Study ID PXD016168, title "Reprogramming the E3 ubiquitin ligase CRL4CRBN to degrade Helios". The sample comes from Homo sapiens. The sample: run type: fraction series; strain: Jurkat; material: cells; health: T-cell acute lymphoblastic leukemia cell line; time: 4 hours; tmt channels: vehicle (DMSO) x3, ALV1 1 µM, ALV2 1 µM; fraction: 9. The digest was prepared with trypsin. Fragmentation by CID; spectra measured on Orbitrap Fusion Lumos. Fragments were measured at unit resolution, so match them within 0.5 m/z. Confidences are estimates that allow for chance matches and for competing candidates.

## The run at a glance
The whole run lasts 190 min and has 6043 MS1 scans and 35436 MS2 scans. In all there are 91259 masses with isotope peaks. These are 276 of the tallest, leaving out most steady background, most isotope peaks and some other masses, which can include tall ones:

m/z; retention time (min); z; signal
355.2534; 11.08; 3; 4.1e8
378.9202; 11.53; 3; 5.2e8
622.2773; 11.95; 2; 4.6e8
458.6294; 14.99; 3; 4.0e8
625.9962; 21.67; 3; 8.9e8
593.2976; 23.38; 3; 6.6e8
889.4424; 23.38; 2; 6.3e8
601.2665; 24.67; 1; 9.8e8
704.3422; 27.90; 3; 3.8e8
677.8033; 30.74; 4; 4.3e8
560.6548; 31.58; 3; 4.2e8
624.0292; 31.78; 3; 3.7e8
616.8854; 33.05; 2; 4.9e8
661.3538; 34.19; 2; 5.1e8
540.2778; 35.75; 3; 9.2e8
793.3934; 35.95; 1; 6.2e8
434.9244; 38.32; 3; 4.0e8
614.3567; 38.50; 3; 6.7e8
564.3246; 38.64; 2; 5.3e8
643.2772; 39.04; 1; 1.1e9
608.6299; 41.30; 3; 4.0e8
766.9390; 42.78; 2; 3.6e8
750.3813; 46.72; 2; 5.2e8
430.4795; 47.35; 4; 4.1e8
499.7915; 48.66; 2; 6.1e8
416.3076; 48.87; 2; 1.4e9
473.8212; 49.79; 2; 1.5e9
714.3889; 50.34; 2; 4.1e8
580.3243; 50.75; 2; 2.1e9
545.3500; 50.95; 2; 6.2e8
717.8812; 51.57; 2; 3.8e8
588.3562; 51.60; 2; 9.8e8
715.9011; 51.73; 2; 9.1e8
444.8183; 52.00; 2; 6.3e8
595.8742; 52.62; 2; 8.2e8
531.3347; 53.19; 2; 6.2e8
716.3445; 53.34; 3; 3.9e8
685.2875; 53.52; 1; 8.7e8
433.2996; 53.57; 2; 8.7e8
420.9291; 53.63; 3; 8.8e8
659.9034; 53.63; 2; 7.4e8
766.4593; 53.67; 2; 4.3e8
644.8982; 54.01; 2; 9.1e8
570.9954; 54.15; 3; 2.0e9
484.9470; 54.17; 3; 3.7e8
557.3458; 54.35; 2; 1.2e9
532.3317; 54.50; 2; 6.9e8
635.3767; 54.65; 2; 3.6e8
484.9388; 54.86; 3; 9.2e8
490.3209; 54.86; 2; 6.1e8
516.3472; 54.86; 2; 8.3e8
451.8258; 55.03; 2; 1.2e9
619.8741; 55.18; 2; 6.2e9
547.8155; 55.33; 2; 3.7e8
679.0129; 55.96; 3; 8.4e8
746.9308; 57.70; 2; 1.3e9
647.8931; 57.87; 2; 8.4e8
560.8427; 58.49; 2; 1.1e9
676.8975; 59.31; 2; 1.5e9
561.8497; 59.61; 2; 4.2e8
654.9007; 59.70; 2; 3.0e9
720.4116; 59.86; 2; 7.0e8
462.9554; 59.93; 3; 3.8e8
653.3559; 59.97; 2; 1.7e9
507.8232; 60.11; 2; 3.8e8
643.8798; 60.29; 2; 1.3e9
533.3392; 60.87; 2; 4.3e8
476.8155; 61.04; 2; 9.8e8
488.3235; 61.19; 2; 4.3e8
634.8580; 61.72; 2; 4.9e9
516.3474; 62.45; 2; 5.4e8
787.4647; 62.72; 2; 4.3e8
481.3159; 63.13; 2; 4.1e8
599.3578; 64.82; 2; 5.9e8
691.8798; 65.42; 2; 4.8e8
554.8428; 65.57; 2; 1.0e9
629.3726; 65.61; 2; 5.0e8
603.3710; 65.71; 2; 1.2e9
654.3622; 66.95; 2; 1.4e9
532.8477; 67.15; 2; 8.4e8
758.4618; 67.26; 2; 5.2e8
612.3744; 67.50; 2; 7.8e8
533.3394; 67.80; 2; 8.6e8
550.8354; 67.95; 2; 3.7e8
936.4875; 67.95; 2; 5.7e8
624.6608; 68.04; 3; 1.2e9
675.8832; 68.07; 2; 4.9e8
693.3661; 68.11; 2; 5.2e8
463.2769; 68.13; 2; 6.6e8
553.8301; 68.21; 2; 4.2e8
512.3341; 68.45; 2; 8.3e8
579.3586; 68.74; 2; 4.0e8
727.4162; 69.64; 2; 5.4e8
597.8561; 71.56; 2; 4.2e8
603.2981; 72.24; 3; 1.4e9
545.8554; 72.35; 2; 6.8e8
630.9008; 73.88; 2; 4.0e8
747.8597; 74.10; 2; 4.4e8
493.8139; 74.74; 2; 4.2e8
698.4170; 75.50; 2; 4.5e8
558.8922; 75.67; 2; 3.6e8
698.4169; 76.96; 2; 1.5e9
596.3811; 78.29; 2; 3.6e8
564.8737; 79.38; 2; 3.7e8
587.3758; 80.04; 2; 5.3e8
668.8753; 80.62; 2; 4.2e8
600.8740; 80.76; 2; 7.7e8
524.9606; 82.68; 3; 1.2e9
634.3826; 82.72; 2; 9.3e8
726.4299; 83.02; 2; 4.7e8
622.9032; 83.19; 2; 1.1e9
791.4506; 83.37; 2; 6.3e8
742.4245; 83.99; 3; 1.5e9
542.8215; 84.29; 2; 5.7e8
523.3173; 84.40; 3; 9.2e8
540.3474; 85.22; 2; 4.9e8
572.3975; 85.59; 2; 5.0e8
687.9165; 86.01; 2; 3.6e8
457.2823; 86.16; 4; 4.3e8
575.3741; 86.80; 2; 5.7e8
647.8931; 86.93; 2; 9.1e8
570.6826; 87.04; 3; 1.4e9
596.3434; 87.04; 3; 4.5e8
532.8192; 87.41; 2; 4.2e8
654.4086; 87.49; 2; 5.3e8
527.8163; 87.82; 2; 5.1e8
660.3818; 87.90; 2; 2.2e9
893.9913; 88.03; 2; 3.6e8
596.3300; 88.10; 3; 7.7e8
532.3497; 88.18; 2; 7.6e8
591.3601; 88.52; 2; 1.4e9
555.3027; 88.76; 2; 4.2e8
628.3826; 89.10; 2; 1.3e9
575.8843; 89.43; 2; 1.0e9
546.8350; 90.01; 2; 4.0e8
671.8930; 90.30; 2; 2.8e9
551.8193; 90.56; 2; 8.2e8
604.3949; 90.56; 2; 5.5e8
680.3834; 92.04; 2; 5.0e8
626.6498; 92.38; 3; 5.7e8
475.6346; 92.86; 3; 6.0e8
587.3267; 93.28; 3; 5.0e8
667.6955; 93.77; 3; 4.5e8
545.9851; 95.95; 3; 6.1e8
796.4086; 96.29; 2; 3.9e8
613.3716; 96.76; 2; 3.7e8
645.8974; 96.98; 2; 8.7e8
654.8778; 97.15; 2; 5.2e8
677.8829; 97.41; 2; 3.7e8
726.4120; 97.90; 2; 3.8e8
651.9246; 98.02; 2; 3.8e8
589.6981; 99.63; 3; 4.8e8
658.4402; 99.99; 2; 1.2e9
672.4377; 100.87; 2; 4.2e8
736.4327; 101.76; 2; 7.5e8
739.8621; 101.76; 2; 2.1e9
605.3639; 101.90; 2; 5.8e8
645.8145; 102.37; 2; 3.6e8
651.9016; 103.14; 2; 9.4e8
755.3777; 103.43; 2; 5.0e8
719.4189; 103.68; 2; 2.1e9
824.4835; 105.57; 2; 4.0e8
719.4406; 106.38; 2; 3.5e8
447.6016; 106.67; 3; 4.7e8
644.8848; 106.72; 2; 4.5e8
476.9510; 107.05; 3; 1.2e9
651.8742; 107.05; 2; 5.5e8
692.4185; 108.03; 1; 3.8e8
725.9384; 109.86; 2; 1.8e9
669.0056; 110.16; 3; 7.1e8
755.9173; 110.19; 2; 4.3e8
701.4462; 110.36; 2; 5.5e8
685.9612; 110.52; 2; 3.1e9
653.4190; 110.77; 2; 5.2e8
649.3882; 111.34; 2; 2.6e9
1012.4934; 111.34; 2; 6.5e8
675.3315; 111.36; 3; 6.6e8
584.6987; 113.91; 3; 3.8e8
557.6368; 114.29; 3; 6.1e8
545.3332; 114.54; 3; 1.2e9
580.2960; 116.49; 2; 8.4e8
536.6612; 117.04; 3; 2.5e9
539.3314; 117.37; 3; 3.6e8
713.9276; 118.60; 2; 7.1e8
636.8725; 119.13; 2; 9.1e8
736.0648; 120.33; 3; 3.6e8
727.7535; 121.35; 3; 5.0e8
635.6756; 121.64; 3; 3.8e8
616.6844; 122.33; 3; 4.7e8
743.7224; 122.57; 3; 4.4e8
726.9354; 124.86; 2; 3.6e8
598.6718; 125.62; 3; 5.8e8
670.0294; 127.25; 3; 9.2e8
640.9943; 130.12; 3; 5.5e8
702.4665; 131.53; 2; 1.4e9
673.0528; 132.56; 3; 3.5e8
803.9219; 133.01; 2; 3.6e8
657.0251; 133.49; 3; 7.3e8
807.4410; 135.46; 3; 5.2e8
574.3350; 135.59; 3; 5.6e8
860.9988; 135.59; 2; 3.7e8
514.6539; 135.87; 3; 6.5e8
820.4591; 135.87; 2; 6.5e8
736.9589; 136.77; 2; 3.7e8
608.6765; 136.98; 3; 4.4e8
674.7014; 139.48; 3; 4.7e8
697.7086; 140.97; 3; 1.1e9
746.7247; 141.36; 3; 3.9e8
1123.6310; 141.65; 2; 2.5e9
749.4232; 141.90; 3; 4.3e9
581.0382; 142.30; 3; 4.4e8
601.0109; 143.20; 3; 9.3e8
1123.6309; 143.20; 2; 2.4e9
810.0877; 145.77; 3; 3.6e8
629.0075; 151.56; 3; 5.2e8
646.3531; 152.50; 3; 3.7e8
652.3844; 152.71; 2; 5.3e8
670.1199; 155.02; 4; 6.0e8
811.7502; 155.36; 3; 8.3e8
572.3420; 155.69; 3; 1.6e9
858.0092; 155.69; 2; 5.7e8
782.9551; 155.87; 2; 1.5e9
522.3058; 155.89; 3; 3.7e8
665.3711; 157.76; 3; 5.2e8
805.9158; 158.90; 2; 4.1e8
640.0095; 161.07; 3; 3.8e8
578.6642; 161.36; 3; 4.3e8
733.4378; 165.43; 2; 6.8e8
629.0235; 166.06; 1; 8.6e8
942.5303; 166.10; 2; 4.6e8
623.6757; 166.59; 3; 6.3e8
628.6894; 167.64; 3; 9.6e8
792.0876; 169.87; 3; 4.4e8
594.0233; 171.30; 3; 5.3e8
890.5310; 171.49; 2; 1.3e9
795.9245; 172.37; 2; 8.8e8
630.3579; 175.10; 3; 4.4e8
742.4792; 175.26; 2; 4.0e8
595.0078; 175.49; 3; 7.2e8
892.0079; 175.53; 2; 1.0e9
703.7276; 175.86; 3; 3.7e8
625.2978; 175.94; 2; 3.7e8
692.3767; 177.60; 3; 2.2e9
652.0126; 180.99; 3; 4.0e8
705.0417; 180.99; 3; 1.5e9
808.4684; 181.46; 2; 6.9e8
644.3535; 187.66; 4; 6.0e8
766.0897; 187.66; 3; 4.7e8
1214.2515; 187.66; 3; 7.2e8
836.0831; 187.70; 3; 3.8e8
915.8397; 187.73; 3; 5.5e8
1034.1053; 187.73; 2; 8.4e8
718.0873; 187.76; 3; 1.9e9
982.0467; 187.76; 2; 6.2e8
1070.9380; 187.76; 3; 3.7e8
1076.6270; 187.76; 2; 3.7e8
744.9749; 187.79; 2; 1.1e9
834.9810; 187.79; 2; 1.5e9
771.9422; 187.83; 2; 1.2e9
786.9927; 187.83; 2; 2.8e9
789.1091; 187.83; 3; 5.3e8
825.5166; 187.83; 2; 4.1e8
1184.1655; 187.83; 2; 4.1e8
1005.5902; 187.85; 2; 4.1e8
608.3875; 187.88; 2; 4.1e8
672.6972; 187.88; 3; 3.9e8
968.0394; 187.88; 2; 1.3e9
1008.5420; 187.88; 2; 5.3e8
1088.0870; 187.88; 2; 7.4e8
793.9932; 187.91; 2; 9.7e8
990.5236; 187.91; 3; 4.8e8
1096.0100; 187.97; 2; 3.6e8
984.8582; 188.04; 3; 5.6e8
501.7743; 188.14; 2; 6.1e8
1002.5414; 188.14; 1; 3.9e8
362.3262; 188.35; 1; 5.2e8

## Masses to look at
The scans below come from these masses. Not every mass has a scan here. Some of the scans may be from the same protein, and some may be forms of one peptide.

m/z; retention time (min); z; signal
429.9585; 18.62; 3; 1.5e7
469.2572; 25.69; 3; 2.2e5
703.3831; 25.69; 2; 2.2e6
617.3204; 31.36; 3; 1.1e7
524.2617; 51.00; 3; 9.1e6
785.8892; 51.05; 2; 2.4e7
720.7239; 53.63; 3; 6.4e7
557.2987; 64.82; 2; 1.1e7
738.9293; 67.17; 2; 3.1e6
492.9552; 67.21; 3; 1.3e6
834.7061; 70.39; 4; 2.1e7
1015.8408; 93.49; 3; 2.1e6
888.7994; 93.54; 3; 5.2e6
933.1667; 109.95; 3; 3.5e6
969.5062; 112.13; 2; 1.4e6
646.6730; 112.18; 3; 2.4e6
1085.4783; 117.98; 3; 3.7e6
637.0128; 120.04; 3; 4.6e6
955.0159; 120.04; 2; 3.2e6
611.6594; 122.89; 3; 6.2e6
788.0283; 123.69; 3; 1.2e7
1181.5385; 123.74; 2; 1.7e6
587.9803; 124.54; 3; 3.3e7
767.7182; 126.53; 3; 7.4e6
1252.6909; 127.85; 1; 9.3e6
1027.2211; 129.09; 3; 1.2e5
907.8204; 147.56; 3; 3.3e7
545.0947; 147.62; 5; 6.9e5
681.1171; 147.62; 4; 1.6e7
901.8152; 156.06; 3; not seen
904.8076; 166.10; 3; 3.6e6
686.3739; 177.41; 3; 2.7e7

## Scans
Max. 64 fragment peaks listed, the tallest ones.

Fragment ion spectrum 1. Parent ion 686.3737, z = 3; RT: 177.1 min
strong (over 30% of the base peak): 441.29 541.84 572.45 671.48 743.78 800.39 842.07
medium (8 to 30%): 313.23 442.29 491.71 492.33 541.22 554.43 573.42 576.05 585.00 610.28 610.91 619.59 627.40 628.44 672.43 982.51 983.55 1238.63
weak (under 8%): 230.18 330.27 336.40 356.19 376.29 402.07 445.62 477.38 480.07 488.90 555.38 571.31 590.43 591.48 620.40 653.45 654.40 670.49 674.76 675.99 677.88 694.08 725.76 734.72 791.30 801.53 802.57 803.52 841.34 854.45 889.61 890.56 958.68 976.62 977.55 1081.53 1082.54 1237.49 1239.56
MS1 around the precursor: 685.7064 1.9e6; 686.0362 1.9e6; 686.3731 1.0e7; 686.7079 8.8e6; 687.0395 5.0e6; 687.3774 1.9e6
Likeliest peptide: none found

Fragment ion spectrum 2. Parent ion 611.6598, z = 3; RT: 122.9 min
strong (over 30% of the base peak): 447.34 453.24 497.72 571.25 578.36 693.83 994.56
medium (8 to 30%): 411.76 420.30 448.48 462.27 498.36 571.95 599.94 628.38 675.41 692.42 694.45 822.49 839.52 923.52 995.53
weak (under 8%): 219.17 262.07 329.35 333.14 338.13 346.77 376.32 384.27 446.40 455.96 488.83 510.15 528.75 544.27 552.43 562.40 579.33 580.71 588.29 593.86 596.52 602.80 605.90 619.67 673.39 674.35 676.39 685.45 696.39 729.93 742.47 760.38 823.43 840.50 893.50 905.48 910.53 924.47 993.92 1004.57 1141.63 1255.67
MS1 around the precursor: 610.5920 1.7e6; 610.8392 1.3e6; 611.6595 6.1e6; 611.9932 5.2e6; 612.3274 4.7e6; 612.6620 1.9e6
Likeliest peptide: [+229.1629]-NSLESYAFNMK[+229.1629]A (confident)
From: Heat shock cognate 71 kDa protein (HSPA8, P11142)
Peak annotations: b(10)^2+ at 693.83, y(2) at 447.34, b(7)^2+ at 497.72, b(7) at 994.56, b(8)^2+ at 571.25, y(3) at 578.36, b(6)-18^2+ at 453.24, y(4) at 692.42, y(5)-17 at 822.49, b(9)^2+ at 628.38, b(6)^2+ at 462.27, y(2) isotope at 448.48, y(4)-17 at 675.41, y(5)^2+ at 420.30, b(6) at 923.52, y(5) at 839.52, b(7) isotope at 995.53, y(4)^2+ at 346.77, b(4) at 673.39, b(5) at 760.38, b(8) at 1141.63, b(5)-18 at 742.47, y(3) isotope at 579.33, y(5)-17 isotope at 823.43, b(8)-18^2+ at 562.40, b(7)-18^2+ at 488.83, b(6)-18 at 905.48, b(4) isotope at 674.35, y(6)-17 at 893.50, y(6)^2+ at 455.96, y(4)-17 isotope at 676.39, b(3) at 544.27, b(6) isotope at 924.47, y(5) isotope at 840.50, b(9) at 1255.67, y(6) at 910.53

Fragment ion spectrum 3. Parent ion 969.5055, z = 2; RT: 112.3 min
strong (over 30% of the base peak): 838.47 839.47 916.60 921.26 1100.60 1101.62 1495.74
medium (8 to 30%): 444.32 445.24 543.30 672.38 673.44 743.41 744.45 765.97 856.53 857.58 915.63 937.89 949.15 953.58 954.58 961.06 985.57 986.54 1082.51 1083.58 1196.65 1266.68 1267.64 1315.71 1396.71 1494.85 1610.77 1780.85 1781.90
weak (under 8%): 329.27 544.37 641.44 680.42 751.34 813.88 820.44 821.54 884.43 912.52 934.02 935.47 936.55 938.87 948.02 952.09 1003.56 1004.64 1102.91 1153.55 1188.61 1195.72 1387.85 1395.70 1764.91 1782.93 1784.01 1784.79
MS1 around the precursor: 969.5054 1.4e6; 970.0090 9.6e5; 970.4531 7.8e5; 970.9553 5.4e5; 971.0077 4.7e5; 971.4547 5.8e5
Likeliest peptide: [+229.1629]-VDVEALEN[+0.9840]SAGATYIR (confident)
From: Signal recognition particle subunit SRP72 (SRP72, O76094)
Peak annotations: y(8) at 838.47, b(8) at 1100.60, b(2) at 444.32, y(9) at 953.58, b(4) at 672.38, b(5) at 743.41, b(6) at 856.53, b(7) at 985.57, b(8)-17 at 1083.58, b(4) isotope at 673.44, b(5) isotope at 744.45, y(10) at 1082.51, b(2) isotope at 445.24, b(11) at 1315.71, y(14) at 1494.85, b(3) at 543.30, y(12) at 1266.68, y(9)-17 at 936.55, y(13) at 1395.70, y(9)-18 at 935.47, y(8)-17 at 821.54, y(8)-18 at 820.44, y(11) at 1195.72, b(1) at 329.27, y(7) at 751.34, y(6) at 680.42

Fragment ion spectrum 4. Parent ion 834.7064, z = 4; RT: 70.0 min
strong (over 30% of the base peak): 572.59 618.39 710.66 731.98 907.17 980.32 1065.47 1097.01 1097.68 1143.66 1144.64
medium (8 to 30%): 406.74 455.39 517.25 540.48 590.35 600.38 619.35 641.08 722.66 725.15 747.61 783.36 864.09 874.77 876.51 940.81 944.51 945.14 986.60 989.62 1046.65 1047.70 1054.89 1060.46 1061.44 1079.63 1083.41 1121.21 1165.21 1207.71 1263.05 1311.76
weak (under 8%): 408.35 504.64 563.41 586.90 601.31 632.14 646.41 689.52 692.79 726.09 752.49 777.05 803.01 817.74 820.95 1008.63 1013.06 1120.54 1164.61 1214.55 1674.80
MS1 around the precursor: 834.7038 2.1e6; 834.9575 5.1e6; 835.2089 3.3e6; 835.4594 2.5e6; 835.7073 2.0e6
Likeliest peptide: [+229.1629]-ASETPPPVAQPK[+229.1629]PEAPHPGLETTLQER (confident)
From: Coiled-coil and C2 domain-containing protein 1A (CC2D1A, Q6P1N0)
Peak annotations: y(17)^2+ at 1065.47, b(17)^3+ at 731.98, y(10) at 1143.66, y(10)^2+ at 572.59, b(4) at 618.39, y(10) isotope at 1144.64, y(23)^3+ at 907.17, b(17)^2+ at 1097.01, y(17)^3+ at 710.66, b(15)^2+ at 980.32, y(6) at 747.61, b(14)^2+ at 944.51, y(13)^2+ at 725.15, b(9)^2+ at 540.48, b(4)-18 at 600.38, y(21)^2+ at 1263.05, b(21)^3+ at 864.09, b(26)^3+ at 1054.89, b(10) at 1207.71, b(7)^2+ at 455.39, b(3) at 517.25, y(9) at 1046.65, b(4) isotope at 619.35, y(7) at 876.51, b(19)^3+ at 783.36, b(9) at 1079.63, y(11)^2+ at 641.08, b(6)^2+ at 406.74, a(4) at 590.35, y(9) isotope at 1047.70, y(24)^3+ at 940.81, y(8) at 989.62, y(22)^3+ at 874.77, y(19)^3+ at 777.05, b(20)^3+ at 820.95, y(19)^2+ at 1164.61, b(8) at 1008.63, y(20)^2+ at 1214.55, y(12)^2+ at 689.52, b(4)-18 isotope at 601.31, y(5) at 646.41, y(15) at 1674.80

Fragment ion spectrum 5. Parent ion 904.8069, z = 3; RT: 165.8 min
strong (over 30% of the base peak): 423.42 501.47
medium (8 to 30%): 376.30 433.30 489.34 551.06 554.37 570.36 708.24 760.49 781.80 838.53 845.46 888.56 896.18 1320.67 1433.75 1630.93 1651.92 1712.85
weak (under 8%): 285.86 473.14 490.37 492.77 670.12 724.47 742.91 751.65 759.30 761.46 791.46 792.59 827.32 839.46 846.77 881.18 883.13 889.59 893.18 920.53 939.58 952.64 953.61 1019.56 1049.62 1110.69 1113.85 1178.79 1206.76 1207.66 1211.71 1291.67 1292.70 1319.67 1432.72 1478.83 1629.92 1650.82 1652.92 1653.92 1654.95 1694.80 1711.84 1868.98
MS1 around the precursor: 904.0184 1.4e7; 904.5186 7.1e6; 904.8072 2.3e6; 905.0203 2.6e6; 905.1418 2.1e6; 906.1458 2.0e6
Likeliest peptide: [+229.1629]-GPAVGIDLGTTYSC[+47.9847]VGVFQHGK[+229.1629] (probable)
From: Heat shock cognate 71 kDa protein (HSPA8, P11142)
Peak annotations: y(11)^3+ or y(7)^2+ at 501.47, y(5)^2+ at 423.42, y(1) at 376.30, y(8)^2+ at 551.06, y(3) at 570.36, y(2) at 433.30, a(13) at 1433.75, y(10)-18 at 1320.67, y(5) at 845.46, b(4) at 554.37, y(14)^2+ at 881.18, b(8) at 952.64, b(6) at 724.47, b(15) at 1711.84, y(11)^2+ at 751.65, b(10) at 1110.69, b(11) at 1211.71, b(8) isotope at 953.61, y(3)^2+ at 285.86

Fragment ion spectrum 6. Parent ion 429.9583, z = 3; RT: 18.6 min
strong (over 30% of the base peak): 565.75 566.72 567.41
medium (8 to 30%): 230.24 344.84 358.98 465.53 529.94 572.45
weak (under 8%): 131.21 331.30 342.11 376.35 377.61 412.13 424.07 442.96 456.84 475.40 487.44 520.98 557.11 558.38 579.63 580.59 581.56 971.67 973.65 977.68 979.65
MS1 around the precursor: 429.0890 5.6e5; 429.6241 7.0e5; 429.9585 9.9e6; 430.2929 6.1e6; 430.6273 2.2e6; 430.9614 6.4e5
Likeliest peptide: unknown

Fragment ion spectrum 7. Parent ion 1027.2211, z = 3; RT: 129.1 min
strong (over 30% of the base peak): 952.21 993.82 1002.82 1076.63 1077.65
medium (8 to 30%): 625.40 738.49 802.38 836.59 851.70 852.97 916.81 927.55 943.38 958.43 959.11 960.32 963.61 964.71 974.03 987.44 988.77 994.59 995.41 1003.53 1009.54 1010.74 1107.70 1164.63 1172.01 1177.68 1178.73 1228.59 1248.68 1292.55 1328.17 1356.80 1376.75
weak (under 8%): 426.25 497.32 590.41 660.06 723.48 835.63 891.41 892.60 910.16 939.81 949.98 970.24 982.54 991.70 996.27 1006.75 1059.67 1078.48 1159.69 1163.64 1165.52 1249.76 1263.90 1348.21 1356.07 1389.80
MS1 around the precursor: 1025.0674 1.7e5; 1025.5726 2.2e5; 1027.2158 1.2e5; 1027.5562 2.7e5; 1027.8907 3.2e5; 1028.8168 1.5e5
Likeliest peptide: [+229.1629]-HELLLGAGSGPGAGQQ[+0.9840]QATPGALLQAGPPR (possible); alternatively [+229.1629]-HELLLGAGSGPGAGQ[+0.9840]QQATPGALLQAGPPR (possible); alternatively [+229.1629]-HELLLGAGSGPGAGQQQ[+0.9840]ATPGALLQAGPPR (unlikely)
The peaks do not settle the modification site.
From: U5 small nuclear ribonucleoprotein 40 kDa protein (SNRNP40, Q96DI7)
Peak annotations, assuming the first: b(19)^2+ at 1002.82, y(11) at 1076.63, b(18)^2+ at 952.21, y(11) isotope at 1077.65, b(19)-18^2+ at 993.82, b(17)^2+ at 916.81, b(26)^2+ at 1328.17, y(21)^2+ at 987.44, b(23)^2+ at 1172.01, b(24)^2+ at 1228.59, y(12) at 1177.68, b(10) at 1164.63, b(7) at 963.61, y(12) isotope at 1178.73, y(13) at 1248.68, y(20)^2+ at 958.43, y(14) at 1376.75, y(6) at 625.40, b(25)^2+ or y(28)^2+ at 1292.55, b(9) at 1107.70, y(7) at 738.49, y(8) at 851.70, y(12)-18 at 1159.69, b(5) at 835.63, y(19)^2+ at 910.16, b(10) isotope at 1165.52, b(6) at 892.60, y(13) isotope at 1249.76, b(13) at 1389.80, b(12)^2+ at 660.06, y(5) at 497.32, y(4) at 426.25

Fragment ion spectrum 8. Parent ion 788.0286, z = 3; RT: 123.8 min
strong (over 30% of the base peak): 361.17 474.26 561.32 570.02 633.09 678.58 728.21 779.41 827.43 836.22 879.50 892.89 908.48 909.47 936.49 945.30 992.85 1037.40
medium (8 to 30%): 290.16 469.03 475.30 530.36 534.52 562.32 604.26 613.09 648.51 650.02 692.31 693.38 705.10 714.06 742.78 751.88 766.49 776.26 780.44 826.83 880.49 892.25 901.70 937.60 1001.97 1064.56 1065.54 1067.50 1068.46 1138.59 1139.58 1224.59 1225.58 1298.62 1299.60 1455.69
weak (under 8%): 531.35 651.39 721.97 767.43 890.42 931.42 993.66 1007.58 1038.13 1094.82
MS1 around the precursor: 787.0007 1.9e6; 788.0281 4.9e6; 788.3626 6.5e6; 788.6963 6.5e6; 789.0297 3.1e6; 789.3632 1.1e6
Likeliest peptide: [+229.1629]-NGSYDIGMAC[+57.0215]GVESMSLADR (confident)
From: 3-ketoacyl-CoA thiolase, peroxisomal (ACAA1, P09110)
Peak annotations: b(12)^2+ at 728.21, b(18)^2+ at 1037.40, y(5) at 561.32, y(8) at 908.48, b(9)^2+ at 570.02, b(16)^2+ at 945.30, b(7) at 936.49, y(7) at 779.41, b(6) at 879.50, y(3) at 361.17, b(14)^2+ at 836.22, y(4) at 474.26, b(11)^2+ at 678.58, y(8) isotope at 909.47, y(6) at 692.31, b(8) at 1067.50, b(8)^2+ at 534.52, b(10)^2+ at 650.02, b(9) at 1138.59, y(2) at 290.16, b(6) isotope at 880.49, y(10) at 1064.56, y(5) isotope at 562.32, y(11)^2+ at 613.09, b(15)^2+ at 901.70, b(8) isotope at 1068.46, y(6) isotope at 693.38, b(7) isotope at 937.60, y(10) isotope at 1065.54, y(7) isotope at 780.44, y(13)^2+ at 714.06, b(5) at 766.49, y(12)^2+ at 648.51, y(11) at 1224.59, b(14)-18^2+ at 826.83, y(4) isotope at 475.30, y(14)^2+ at 742.78, b(10) at 1298.62, y(11)-17^2+ or y(11)-18^2+ at 604.26, y(9) at 1007.58, b(5) isotope at 767.43, b(19)^2+ at 1094.82, b(4) at 651.39, y(8)-18 at 890.42

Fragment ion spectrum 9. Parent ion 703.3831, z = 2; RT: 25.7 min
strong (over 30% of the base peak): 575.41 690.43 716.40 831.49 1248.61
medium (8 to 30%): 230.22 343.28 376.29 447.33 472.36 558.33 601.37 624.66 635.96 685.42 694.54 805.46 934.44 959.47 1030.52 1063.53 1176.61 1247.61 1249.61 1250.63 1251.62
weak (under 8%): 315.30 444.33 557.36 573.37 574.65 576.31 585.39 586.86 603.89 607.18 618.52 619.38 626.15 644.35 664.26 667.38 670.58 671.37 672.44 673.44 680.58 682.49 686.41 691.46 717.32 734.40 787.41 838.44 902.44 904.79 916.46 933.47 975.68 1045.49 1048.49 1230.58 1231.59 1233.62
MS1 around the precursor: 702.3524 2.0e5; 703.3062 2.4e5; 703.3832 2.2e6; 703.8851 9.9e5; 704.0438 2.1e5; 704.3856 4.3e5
Likeliest peptide: [+229.1629]-LEEDDQAK[+229.1629] (confident)
From: YEATS domain-containing protein 4 (YEATS4, O95619)
Peak annotations: b(5) at 831.49, y(3) at 575.41, b(4) at 716.40, y(4) at 690.43, y(7) at 1063.53, y(6) at 934.44, b(2) at 472.36, precursor-18^2+ at 694.54, y(1) at 376.29, y(3)-17 at 558.33, y(5) at 805.46, b(7) at 1030.52, b(3) at 601.37, b(1) at 343.28, b(6) at 959.47, y(2) at 447.33, a(1) at 315.30, y(3)-18 at 557.36, y(4) isotope at 691.46, a(2) at 444.33, a(3) at 573.37, y(7)-18 at 1045.49, y(6)-18 at 916.46, y(5)-18 at 787.41, y(3) isotope at 576.31, b(4) isotope at 717.32

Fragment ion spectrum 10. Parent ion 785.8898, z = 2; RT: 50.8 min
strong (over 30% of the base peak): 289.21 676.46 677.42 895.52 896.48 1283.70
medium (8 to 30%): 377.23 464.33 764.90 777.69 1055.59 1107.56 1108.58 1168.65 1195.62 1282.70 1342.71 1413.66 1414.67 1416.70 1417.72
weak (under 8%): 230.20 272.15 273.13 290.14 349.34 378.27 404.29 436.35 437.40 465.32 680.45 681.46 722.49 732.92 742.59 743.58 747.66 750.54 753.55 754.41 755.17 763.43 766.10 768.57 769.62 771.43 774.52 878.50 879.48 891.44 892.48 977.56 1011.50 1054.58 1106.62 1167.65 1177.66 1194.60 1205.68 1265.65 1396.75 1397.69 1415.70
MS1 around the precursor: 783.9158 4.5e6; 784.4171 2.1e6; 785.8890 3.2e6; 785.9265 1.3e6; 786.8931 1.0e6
Likeliest peptide: [+229.1629]-FSPDSQYIDNR (confident)
From: Partitioning defective 3 homolog (PARD3, Q8TEW0)
Peak annotations: b(4) at 676.46, y(2) at 289.21, y(7) at 895.52, precursor-17^2+ at 777.69, b(9) at 1282.70, b(2) at 464.33, b(1) at 377.23, y(9) at 1107.56, y(2)-17 at 272.15, y(10) at 1194.60, b(6) at 891.44, b(2) isotope at 465.32, b(5) at 763.43, b(8) at 1167.65, a(1) at 349.34, a(2) at 436.35, b(7) at 1054.58, b(1) isotope at 378.27, y(7)-17 at 878.50, b(10) at 1396.75, b(9)-17 at 1265.65, y(3) at 404.29, y(7)-17 isotope at 879.48

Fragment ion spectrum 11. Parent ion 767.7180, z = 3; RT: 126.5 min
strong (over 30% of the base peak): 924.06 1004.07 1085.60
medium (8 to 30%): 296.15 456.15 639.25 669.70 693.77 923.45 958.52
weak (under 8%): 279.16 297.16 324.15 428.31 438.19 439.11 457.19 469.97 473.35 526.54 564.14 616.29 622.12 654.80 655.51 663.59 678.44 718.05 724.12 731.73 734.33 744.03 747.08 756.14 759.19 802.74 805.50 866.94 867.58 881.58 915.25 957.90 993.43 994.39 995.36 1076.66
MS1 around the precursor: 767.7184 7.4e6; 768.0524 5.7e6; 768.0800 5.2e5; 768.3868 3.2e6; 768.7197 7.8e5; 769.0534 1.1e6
Likeliest peptide: [+229.1629]-VVPENLGLQEGTHELC[+57.0215]YN (probable)
From: Signal recognition particle subunit SRP72 (SRP72, O76094)
Peak annotations: b(15)^2+ at 923.45, y(3) at 456.15, y(2) at 296.15, b(13)^2+ at 802.74, y(3) isotope at 457.19, b(10)^2+ at 654.80, b(7)^2+ at 469.97, b(8)^2+ at 526.54

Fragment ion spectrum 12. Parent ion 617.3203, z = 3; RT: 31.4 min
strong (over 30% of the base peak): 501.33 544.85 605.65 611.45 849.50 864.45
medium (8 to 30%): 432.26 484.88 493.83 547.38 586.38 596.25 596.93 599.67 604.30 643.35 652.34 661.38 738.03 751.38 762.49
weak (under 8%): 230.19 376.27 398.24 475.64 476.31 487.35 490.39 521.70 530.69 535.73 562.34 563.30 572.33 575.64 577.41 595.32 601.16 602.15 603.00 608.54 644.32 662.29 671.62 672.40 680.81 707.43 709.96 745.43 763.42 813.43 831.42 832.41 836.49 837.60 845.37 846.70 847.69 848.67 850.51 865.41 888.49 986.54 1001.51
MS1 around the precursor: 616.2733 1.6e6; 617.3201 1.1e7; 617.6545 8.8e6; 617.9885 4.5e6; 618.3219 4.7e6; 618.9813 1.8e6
Likeliest peptide: [+229.1629]-SDGDFLHSTNGNK[+229.1629] (confident)
From: Ceramide transfer protein (CERT1, Q9Y5P4)
Peak annotations: precursor-18^3+ at 611.45, b(6) at 864.45, b(7)^2+ at 501.33, y(6) at 849.50, b(8)^2+ at 544.85, y(5) at 762.49, b(9)-18^2+ or b(4)-18 at 586.38, b(4) at 604.30, y(7)^2+ at 493.83, y(4) at 661.38, y(3) at 547.38, y(7)-18^2+ at 484.88, b(5) at 751.38, b(10)^2+ at 652.34, b(10)-18^2+ or y(4)-18 at 643.35, b(12)^2+ at 738.03, b(2) at 432.26, b(9)^2+ at 595.32, y(1) at 376.27, y(11)^2+ at 709.96, b(6) isotope at 865.41, y(2) at 490.39, b(11)^2+ at 680.81, y(6) isotope at 850.51, b(7) at 1001.51, y(5)-17 at 745.43, y(5) isotope at 763.42, y(4) isotope at 662.29, y(7) at 986.54

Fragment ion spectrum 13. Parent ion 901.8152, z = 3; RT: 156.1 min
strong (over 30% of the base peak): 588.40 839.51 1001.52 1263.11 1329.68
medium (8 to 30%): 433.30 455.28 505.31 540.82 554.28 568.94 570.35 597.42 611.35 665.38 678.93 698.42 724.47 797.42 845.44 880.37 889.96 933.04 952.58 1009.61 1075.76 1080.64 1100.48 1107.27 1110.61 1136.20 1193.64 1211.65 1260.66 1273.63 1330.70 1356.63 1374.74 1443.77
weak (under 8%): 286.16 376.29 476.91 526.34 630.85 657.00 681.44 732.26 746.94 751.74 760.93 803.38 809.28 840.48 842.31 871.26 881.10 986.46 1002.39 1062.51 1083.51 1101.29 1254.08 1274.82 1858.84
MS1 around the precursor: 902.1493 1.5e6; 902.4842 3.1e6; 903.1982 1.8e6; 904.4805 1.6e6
Compared with scan 5, the neutral mass is about 8.98 Da lighter. Shared peaks include scan 5's b(8), b(10), b(11), y(1), y(2), y(3), y(3)^2+ and y(5). Shifted by that mass, divided by the ion's charge: that scan's y(11)^2+ to 746.94.
Likeliest peptide: [+229.1629]-GPAVGIDLGTTYS[-18.0106]C[+57.0215]VGVFQHGK[+229.1629] (probable)
From: Heat shock cognate 71 kDa protein (HSPA8, P11142)
Peak annotations: y(10) at 1329.68, b(7) at 839.51, y(7) at 1001.52, y(10)^2+ at 665.38, y(5) at 845.44, b(12) at 1374.74, b(11)-18^2+ at 597.42, b(6) at 724.47, b(8) at 952.58, y(3) at 570.35, y(10) isotope at 1330.70, y(2) at 433.30, b(5) at 611.35, b(12)-18^2+ at 678.93, b(20)^2+ at 1136.20, y(18)^2+ at 1075.76, b(11) at 1211.65, b(9) at 1009.61, y(9) at 1260.66, y(4) at 698.42, b(11)-18 at 1193.64, y(15)^2+ at 933.04, b(12)-18 at 1356.63, b(4) at 554.28, b(10) at 1110.61, b(16)^2+ at 880.37, b(9)^2+ at 505.31, b(13) at 1443.77, b(3) at 455.28, y(12)^2+ at 797.42, b(8)^2+ at 476.91, y(1) at 376.29, y(11)^2+ at 746.94, y(9)^2+ at 630.85, y(4)-17 at 681.44, b(7) isotope at 840.48, y(3)^2+ at 286.16, y(7) isotope at 1002.39, b(17) at 1858.84

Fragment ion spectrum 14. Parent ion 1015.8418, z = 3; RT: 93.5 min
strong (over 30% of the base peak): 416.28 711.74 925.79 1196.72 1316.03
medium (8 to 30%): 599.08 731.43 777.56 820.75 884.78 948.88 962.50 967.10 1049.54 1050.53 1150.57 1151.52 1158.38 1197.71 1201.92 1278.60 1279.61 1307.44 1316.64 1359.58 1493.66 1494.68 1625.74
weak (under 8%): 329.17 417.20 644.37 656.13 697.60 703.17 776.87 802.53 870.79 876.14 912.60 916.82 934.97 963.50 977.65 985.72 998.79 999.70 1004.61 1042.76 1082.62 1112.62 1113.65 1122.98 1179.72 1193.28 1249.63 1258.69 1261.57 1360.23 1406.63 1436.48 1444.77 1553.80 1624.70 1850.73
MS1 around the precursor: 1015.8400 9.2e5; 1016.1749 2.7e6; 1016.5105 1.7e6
Likeliest peptide: [+229.1629]-RLELGNLGNPQMSQQTSC[+57.0215]ASLDSPGR (confident)
From: Origin recognition complex subunit 1 (ORC1, Q13415)
Peak annotations: b(22)^2+ at 1316.03, b(9) at 1196.72, y(4) at 416.28, b(11)^2+ at 711.74, y(17)^2+ at 925.79, b(15)^2+ at 948.88, b(9) isotope at 1197.71, y(11) at 1150.57, b(9)^2+ at 599.08, y(10) at 1049.54, b(14)^2+ at 884.78, y(14) at 1493.66, b(23)^2+ at 1359.58, b(19)^2+ at 1158.38, y(14) isotope at 1494.68, y(11) isotope at 1151.52, b(20)^2+ at 1201.92, y(12) at 1278.60, y(7) at 731.43, b(13)^2+ at 820.75, y(10) isotope at 1050.53, y(12) isotope at 1279.61, y(9) at 962.50, y(8) at 802.53, b(17)^2+ at 1042.76, y(15) at 1624.70, b(18)-18^2+ at 1113.65, y(4) isotope at 417.20, y(6) at 644.37, b(9)-17 at 1179.72, b(25)^2+ at 1436.48, b(6) at 912.60, y(13) at 1406.63, y(9) isotope at 963.50, y(3) at 329.17, y(12)-17 at 1261.57, b(8) at 1082.62

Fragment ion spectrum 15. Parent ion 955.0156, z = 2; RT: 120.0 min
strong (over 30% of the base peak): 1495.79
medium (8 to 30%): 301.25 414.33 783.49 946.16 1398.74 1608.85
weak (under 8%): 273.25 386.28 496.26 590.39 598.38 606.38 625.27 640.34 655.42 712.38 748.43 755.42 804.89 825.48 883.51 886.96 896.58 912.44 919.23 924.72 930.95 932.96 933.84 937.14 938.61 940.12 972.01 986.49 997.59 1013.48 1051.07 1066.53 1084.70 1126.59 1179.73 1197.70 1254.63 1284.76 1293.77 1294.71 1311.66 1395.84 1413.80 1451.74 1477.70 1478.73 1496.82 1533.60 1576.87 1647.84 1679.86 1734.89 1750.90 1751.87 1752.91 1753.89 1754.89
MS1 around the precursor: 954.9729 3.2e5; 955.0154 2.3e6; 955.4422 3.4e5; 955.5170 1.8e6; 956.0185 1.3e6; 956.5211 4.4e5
Likeliest peptide: [+229.1629]-ALPSGQLTSLSEYASR (confident)
From: Heat shock protein 75 kDa, mitochondrial (TRAP1, Q12931)
Peak annotations: y(14) at 1495.79, b(2) at 414.33, y(15) at 1608.85, b(1) at 301.25, precursor-18^2+ at 946.16, y(13) at 1398.74, b(6) at 783.49, b(12) at 1413.80, y(9) at 1013.48, y(14) isotope at 1496.82, y(10) at 1126.59, y(12)-18 at 1293.77, y(8) at 912.44, y(12) at 1311.66, a(2) at 386.28, y(4) at 496.26, y(15)^2+ at 804.89, b(10) at 1197.70, b(7) at 896.58, b(8) at 997.59, y(6) at 712.38, y(14)-18 at 1477.70, y(14)^2+ at 748.43, b(4) at 598.38, y(11) at 1254.63, b(15) at 1734.89, b(10)-18 at 1179.73, b(13) at 1576.87, b(14) at 1647.84, b(9)-18 at 1066.53, b(5) at 655.42, b(9) at 1084.70, b(11) at 1284.76, y(7) at 825.48, a(1) at 273.25, y(5) at 625.27

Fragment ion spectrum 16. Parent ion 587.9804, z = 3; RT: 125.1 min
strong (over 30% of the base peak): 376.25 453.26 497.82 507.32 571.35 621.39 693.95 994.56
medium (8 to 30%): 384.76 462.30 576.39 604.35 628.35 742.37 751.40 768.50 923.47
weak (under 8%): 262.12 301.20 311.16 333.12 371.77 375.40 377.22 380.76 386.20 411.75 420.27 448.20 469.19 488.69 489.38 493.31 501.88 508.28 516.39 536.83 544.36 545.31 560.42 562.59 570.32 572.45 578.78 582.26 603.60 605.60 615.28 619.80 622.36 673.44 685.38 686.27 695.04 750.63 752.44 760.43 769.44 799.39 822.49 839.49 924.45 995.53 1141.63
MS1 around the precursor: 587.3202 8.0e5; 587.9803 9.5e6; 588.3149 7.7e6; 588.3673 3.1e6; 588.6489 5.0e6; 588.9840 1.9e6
Relative to scan 2, this peptide measures about 71.04 Da lighter. Recurring here: scan 2's b(6), b(6)^2+, b(7), b(7)^2+, b(8), b(8)^2+, b(9)^2+ and b(10)^2+. Moved by the same mass, divided by the ion's charge: that scan's y(2) to 376.25 (y(1) here), y(3) to 507.32 (y(2) here), y(4) to 621.39 (y(3) here), y(5) to 768.50 (y(4) here), y(5)^2+ to 384.76 (y(4)^2+ here).
Likeliest peptide: [+229.1629]-NSLESYAFNMK[+229.1629] (confident)
From: Heat shock cognate 71 kDa protein (HSPA8, P11142)
Peak annotations: b(7)^2+ at 497.82, b(10)^2+ at 693.95, y(1) at 376.25, b(8)^2+ at 571.35, y(3) at 621.39, b(6)-18^2+ at 453.26, y(2) at 507.32, b(7) at 994.56, y(4)-17 at 751.40, b(6)^2+ at 462.30, b(9)^2+ at 628.35, y(4) at 768.50, y(4)^2+ at 384.76, y(3)-17 at 604.35, b(6) at 923.47, b(5)-18 at 742.37, b(5) at 760.43, y(5)-17 at 822.49, b(4) at 673.44, b(7) isotope at 995.53, y(5) at 839.49, y(4)-17 isotope at 752.44, y(5)^2+ at 420.27, y(3) isotope at 622.36, b(8) at 1141.63, b(5)-18^2+ at 371.77, y(7)^2+ at 545.31, y(4) isotope at 769.44, y(2) isotope at 508.28, b(3) at 544.36, y(1) isotope at 377.22, y(6)^2+ at 501.88, b(6) isotope at 924.45, a(3) at 516.39

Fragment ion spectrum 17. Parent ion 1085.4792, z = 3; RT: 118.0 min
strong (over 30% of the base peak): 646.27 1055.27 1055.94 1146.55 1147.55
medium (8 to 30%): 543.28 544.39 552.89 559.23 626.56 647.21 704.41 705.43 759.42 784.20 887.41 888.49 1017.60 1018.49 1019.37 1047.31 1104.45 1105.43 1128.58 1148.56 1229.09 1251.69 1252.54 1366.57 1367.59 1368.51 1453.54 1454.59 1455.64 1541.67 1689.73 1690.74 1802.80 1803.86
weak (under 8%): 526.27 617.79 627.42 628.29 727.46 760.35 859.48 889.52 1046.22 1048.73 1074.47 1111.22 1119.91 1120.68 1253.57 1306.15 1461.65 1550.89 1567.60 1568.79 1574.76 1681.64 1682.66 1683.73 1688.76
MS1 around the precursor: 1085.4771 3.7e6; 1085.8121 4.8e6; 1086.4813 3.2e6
Likeliest peptide: [+229.1629]-GVGTC[+57.0215]PSEEPGC[+57.0215]LDISDFGC[+57.0215]QLSSC[+57.0215]HR (confident)
From: Protein FAM199X (FAM199X, Q6PEV8)
Peak annotations: b(9) at 1146.55, b(9) isotope at 1147.55, y(18)^2+ at 1055.27, y(5) at 646.27, y(10)^2+ at 626.56, b(5) at 704.41, b(8) at 1017.60, y(8) at 1047.31, y(12) at 1453.54, y(4) at 559.23, y(9) at 1104.45, b(8) isotope at 1018.49, y(6) at 759.42, y(9) isotope at 1105.43, y(10) at 1251.69, b(7) at 888.49, y(10) isotope at 1252.54, b(5) isotope at 705.43, y(9)^2+ at 552.89, y(11) at 1366.57, y(7) at 887.41, b(9)-18 at 1128.58, y(11) isotope at 1367.59, y(5) isotope at 647.21, b(4)-18 at 526.27, y(14) isotope at 1682.66, y(14) at 1681.64, b(14) at 1688.76, y(6) isotope at 760.35, y(12)^2+ at 727.46, b(7) isotope at 889.52

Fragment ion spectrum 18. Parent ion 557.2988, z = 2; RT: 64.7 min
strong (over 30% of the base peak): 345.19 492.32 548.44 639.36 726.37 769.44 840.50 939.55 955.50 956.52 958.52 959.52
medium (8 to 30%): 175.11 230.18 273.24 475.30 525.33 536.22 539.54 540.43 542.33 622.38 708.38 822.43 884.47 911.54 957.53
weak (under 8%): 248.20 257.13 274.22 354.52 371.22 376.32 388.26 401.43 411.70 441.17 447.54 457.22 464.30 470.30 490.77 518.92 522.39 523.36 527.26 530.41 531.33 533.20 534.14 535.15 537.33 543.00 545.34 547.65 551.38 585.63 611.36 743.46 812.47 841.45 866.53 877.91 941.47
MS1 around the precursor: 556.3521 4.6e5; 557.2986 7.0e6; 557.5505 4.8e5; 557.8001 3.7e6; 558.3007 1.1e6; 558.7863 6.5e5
Likeliest peptide: [+229.1629]-DFFSNVR (confident)
From: Antiviral innate immune response receptor RIG-I (RIGI, O95786)
Peak annotations: y(6) at 769.44, b(5) at 840.50, precursor-18^2+ at 548.44, b(6) at 939.55, b(1) at 345.19, b(3) at 639.36, b(2) at 492.32, b(4) at 726.37, y(5) at 622.38, y(1) at 175.11, a(6) at 911.54, b(5)-18 at 822.43, y(4) at 475.30, b(4)-18 at 708.38, a(2) at 464.30, y(3)-17 at 371.22, b(5) isotope at 841.45, a(5) at 812.47, y(2)-17 at 257.13, y(2) at 274.22, a(3) at 611.36, y(4)-18 at 457.22, y(3) at 388.26

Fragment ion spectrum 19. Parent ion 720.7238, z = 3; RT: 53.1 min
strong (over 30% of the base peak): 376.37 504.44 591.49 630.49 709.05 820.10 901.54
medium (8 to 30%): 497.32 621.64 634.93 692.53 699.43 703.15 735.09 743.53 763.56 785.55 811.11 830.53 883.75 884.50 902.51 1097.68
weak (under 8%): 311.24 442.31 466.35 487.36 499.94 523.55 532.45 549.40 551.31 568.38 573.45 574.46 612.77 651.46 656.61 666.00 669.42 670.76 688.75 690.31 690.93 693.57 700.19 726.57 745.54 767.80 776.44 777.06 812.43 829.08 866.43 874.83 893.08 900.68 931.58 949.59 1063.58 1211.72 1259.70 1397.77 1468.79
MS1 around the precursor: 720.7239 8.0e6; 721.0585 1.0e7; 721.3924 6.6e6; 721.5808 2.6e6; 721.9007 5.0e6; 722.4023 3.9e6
Likeliest peptide: none found

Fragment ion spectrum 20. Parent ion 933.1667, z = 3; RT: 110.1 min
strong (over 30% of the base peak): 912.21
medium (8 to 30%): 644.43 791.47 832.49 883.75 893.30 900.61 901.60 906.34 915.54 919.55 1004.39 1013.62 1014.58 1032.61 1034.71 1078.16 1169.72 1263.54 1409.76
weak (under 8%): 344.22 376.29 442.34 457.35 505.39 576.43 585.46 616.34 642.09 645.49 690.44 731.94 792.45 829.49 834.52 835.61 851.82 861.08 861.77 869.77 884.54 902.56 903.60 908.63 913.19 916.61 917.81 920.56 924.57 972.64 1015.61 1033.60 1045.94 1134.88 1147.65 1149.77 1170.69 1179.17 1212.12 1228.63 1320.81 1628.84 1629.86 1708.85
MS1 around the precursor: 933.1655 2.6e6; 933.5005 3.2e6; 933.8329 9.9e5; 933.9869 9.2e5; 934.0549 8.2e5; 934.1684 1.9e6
Likeliest peptide: [+229.1629]-LVSDGQALPEM[+15.9949]EIHLQTNAEK[+229.1629] (confident)
From: Heat shock protein 75 kDa, mitochondrial (TRAP1, Q12931)
Peak annotations: b(8) at 1013.62, y(13)^2+ at 893.30, y(7) at 1032.61, b(14)^2+ at 883.75, b(4) at 644.43, b(7) at 900.61, y(6) at 919.55, y(5) at 791.47, y(8) at 1169.72, b(16)^2+ at 1004.39, y(8) isotope at 1170.69, y(7) isotope at 1033.60, y(3) at 576.43, y(8)^2+ at 585.46, y(1) at 376.29, y(4) at 690.44, y(6) isotope at 920.56, b(6) at 829.49, b(4) isotope at 645.49, y(9)^2+ at 642.09, y(12)-18^2+ at 835.61, b(13) at 1628.84, y(5) isotope at 792.45, b(2) at 442.34, y(2) at 505.39

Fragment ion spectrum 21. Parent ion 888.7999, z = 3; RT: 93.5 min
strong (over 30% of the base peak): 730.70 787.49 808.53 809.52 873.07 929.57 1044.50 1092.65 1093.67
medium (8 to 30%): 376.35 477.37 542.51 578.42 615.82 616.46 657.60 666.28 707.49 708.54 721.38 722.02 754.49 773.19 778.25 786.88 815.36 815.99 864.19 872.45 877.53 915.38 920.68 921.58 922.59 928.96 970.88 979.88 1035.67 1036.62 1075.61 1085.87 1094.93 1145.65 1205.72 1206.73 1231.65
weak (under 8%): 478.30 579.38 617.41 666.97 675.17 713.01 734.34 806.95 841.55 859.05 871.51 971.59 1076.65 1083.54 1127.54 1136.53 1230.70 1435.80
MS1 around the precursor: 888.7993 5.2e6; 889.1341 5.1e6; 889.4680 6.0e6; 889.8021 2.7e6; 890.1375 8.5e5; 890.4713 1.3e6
Likeliest peptide: [+229.1629]-C[+57.0215]LNHSNQFTQLGNITETTK[+229.1629] (confident)
From: Coiled-coil and C2 domain-containing protein 1A (CC2D1A, Q6P1N0)
Peak annotations: y(5) at 808.53, b(10)^2+ at 730.70, y(8) at 1092.65, y(8) isotope at 1093.67, y(5) isotope at 809.52, b(16)^2+ at 1044.50, y(7) at 1035.67, b(11)^2+ at 786.88, y(4) at 707.49, b(14)^2+ at 928.96, y(3) at 578.42, b(9)-18^2+ at 657.60, y(6) at 921.58, b(13)^2+ at 872.45, b(15)^2+ at 979.88, b(17)^2+ at 1094.93, b(7)^2+ at 542.51, y(9) at 1205.72, y(9) isotope at 1206.73, b(10)-18^2+ or y(17)^3+ at 721.38, y(2) at 477.37, y(4) isotope at 708.54, y(7) isotope at 1036.62, b(8)^2+ at 615.82, y(6) isotope at 922.59, y(8)-17 at 1075.61, b(4) at 754.49, b(12)^2+ at 815.36, b(9)^2+ at 666.28, y(1) at 376.35, b(8) at 1230.70, y(3) isotope at 579.38, b(5) at 841.55, y(8)-17 isotope at 1076.65, b(7) at 1083.54, b(3) at 617.41

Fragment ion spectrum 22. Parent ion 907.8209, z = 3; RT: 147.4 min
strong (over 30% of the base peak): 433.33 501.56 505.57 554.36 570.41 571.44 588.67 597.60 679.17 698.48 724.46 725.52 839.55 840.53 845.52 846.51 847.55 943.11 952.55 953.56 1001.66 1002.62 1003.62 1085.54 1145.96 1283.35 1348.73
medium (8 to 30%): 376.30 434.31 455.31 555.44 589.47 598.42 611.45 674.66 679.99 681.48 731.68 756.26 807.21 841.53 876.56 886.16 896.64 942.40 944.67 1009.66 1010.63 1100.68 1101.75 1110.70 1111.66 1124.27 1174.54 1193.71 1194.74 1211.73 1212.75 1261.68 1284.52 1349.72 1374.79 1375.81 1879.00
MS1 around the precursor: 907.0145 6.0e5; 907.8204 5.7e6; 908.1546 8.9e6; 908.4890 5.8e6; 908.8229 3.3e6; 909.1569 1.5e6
Against scan 5, this peptide measures about 9.04 Da heavier. Recurring here: scan 5's b(6), b(8), b(10), b(11), y(1), y(2), y(3) and y(5). Shifted by that mass, divided by the ion's charge: scan 5's y(11)^2+ to 756.26.
Likeliest peptide: [+229.1629]-GPAVGIDLGTTYSC[+57.0215]VGVFQHGK[+229.1629] (confident)
From: Heat shock cognate 71 kDa protein (HSPA8, P11142)
Peak annotations: y(5) at 845.52, y(3) at 570.41, y(7) at 1001.66, b(7) at 839.55, y(2) at 433.33, b(12)-18^2+ at 679.17, b(11)-18^2+ at 597.60, b(8) at 952.55, b(6) at 724.46, y(7)^2+ at 501.56, y(3) isotope at 571.44, y(4) at 698.48, b(4) at 554.36, y(15)^2+ at 942.40, y(14)-18^2+ at 876.56, y(2) isotope at 434.31, y(10)^2+ at 674.66, b(5) at 611.45, b(3) at 455.31, b(10) at 1110.70, y(4)-17 at 681.48, b(9) at 1009.66, y(1) at 376.30, y(11)^2+ at 756.26, b(11) at 1211.73, y(8) at 1100.68, y(6) at 944.67, b(13)^2+ at 731.68, b(12) at 1374.79, b(11)-18 at 1193.71

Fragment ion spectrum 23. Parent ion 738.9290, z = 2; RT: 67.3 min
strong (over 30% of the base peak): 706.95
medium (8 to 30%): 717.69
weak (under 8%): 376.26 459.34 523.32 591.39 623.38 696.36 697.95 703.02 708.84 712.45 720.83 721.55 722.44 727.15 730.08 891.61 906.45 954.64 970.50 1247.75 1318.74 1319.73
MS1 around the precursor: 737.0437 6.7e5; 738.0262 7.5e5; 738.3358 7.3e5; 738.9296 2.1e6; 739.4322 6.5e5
Likeliest peptide: [+229.1629]-GPGSAILEM[+15.9949]K[+229.1629] (probable)
From: Vacuolar protein sorting-associated protein 41 homolog (VPS41, P49754)
Peak annotations: precursor-18^2+ at 730.08, b(6) at 712.45, y(1) at 376.26, y(2) at 523.32

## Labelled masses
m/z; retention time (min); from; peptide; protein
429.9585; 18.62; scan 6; unknown; -
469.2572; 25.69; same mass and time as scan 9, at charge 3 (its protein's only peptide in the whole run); [+229.1629]-LEEDDQAK[+229.1629]; YEATS4 (rests on one peptide)
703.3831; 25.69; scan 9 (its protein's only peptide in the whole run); [+229.1629]-LEEDDQAK[+229.1629]; YEATS4 (rests on one peptide)
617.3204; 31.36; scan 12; [+229.1629]-SDGDFLHSTNGNK[+229.1629]; CERT1
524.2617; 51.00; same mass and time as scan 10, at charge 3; [+229.1629]-FSPDSQYIDNR; PARD3
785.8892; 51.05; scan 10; [+229.1629]-FSPDSQYIDNR; PARD3
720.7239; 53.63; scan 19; unknown; -
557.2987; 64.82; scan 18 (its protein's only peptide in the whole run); [+229.1629]-DFFSNVR; RIGI (rests on one peptide)
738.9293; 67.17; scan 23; [+229.1629]-GPGSAILEM[+15.9949]K[+229.1629]; VPS41
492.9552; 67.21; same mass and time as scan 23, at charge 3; [+229.1629]-GPGSAILEM[+15.9949]K[+229.1629]; VPS41
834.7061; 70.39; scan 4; [+229.1629]-ASETPPPVAQPK[+229.1629]PEAPHPGLETTLQER; CC2D1A
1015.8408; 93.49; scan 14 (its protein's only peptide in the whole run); [+229.1629]-RLELGNLGNPQMSQQTSC[+57.0215]ASLDSPGR; ORC1 (rests on one peptide)
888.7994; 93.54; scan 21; [+229.1629]-C[+57.0215]LNHSNQFTQLGNITETTK[+229.1629]; CC2D1A
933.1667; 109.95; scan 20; [+229.1629]-LVSDGQALPEM[+15.9949]EIHLQTNAEK[+229.1629]; TRAP1
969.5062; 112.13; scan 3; [+229.1629]-VDVEALEN[+0.9840]SAGATYIR; SRP72
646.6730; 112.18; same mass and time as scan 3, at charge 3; [+229.1629]-VDVEALEN[+0.9840]SAGATYIR; SRP72
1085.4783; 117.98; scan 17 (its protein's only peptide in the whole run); [+229.1629]-GVGTC[+57.0215]PSEEPGC[+57.0215]LDISDFGC[+57.0215]QLSSC[+57.0215]HR; FAM199X (rests on one peptide)
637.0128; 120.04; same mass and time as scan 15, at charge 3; [+229.1629]-ALPSGQLTSLSEYASR; TRAP1
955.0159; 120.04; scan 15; [+229.1629]-ALPSGQLTSLSEYASR; TRAP1
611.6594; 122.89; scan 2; [+229.1629]-NSLESYAFNMK[+229.1629]A; HSPA8
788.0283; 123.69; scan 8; [+229.1629]-NGSYDIGMAC[+57.0215]GVESMSLADR; ACAA1
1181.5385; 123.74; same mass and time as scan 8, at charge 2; [+229.1629]-NGSYDIGMAC[+57.0215]GVESMSLADR; ACAA1
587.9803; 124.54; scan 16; [+229.1629]-NSLESYAFNMK[+229.1629]; HSPA8
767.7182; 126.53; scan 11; [+229.1629]-VVPENLGLQEGTHELC[+57.0215]YN; SRP72
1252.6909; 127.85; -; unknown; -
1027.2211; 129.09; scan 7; [+229.1629]-HELLLGAGSGPGAGQQ[+0.9840]QATPGALLQAGPPR (site uncertain); SNRNP40
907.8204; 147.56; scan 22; [+229.1629]-GPAVGIDLGTTYSC[+57.0215]VGVFQHGK[+229.1629]; HSPA8
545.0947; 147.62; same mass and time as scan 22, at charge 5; [+229.1629]-GPAVGIDLGTTYSC[+57.0215]VGVFQHGK[+229.1629]; HSPA8
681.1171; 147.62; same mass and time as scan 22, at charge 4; [+229.1629]-GPAVGIDLGTTYSC[+57.0215]VGVFQHGK[+229.1629]; HSPA8
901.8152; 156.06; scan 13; [+229.1629]-GPAVGIDLGTTYS[-18.0106]C[+57.0215]VGVFQHGK[+229.1629]; HSPA8
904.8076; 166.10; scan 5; [+229.1629]-GPAVGIDLGTTYSC[+47.9847]VGVFQHGK[+229.1629]; HSPA8
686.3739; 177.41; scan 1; unknown; -

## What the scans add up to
- Scans 2, 5, 13, 16 and 22: 3 peptides of Heat shock cognate 71 kDa protein (HSPA8, P11142). These scans cover residues 4-25 and 540-551 of its 646 residues.
- Scans 3 and 11: 2 peptides of Signal recognition particle subunit SRP72 (SRP72, O76094). These scans cover residues 164-181 and 516-531 of its 671 residues.
- Scans 4 and 21: 2 peptides of Coiled-coil and C2 domain-containing protein 1A (CC2D1A, Q6P1N0). These scans cover residues 117-143 and 590-608 of its 951 residues.
- Scans 15 and 20: 2 peptides of Heat shock protein 75 kDa, mitochondrial (TRAP1, Q12931). These scans cover residues 131-151 and 474-489 of its 704 residues.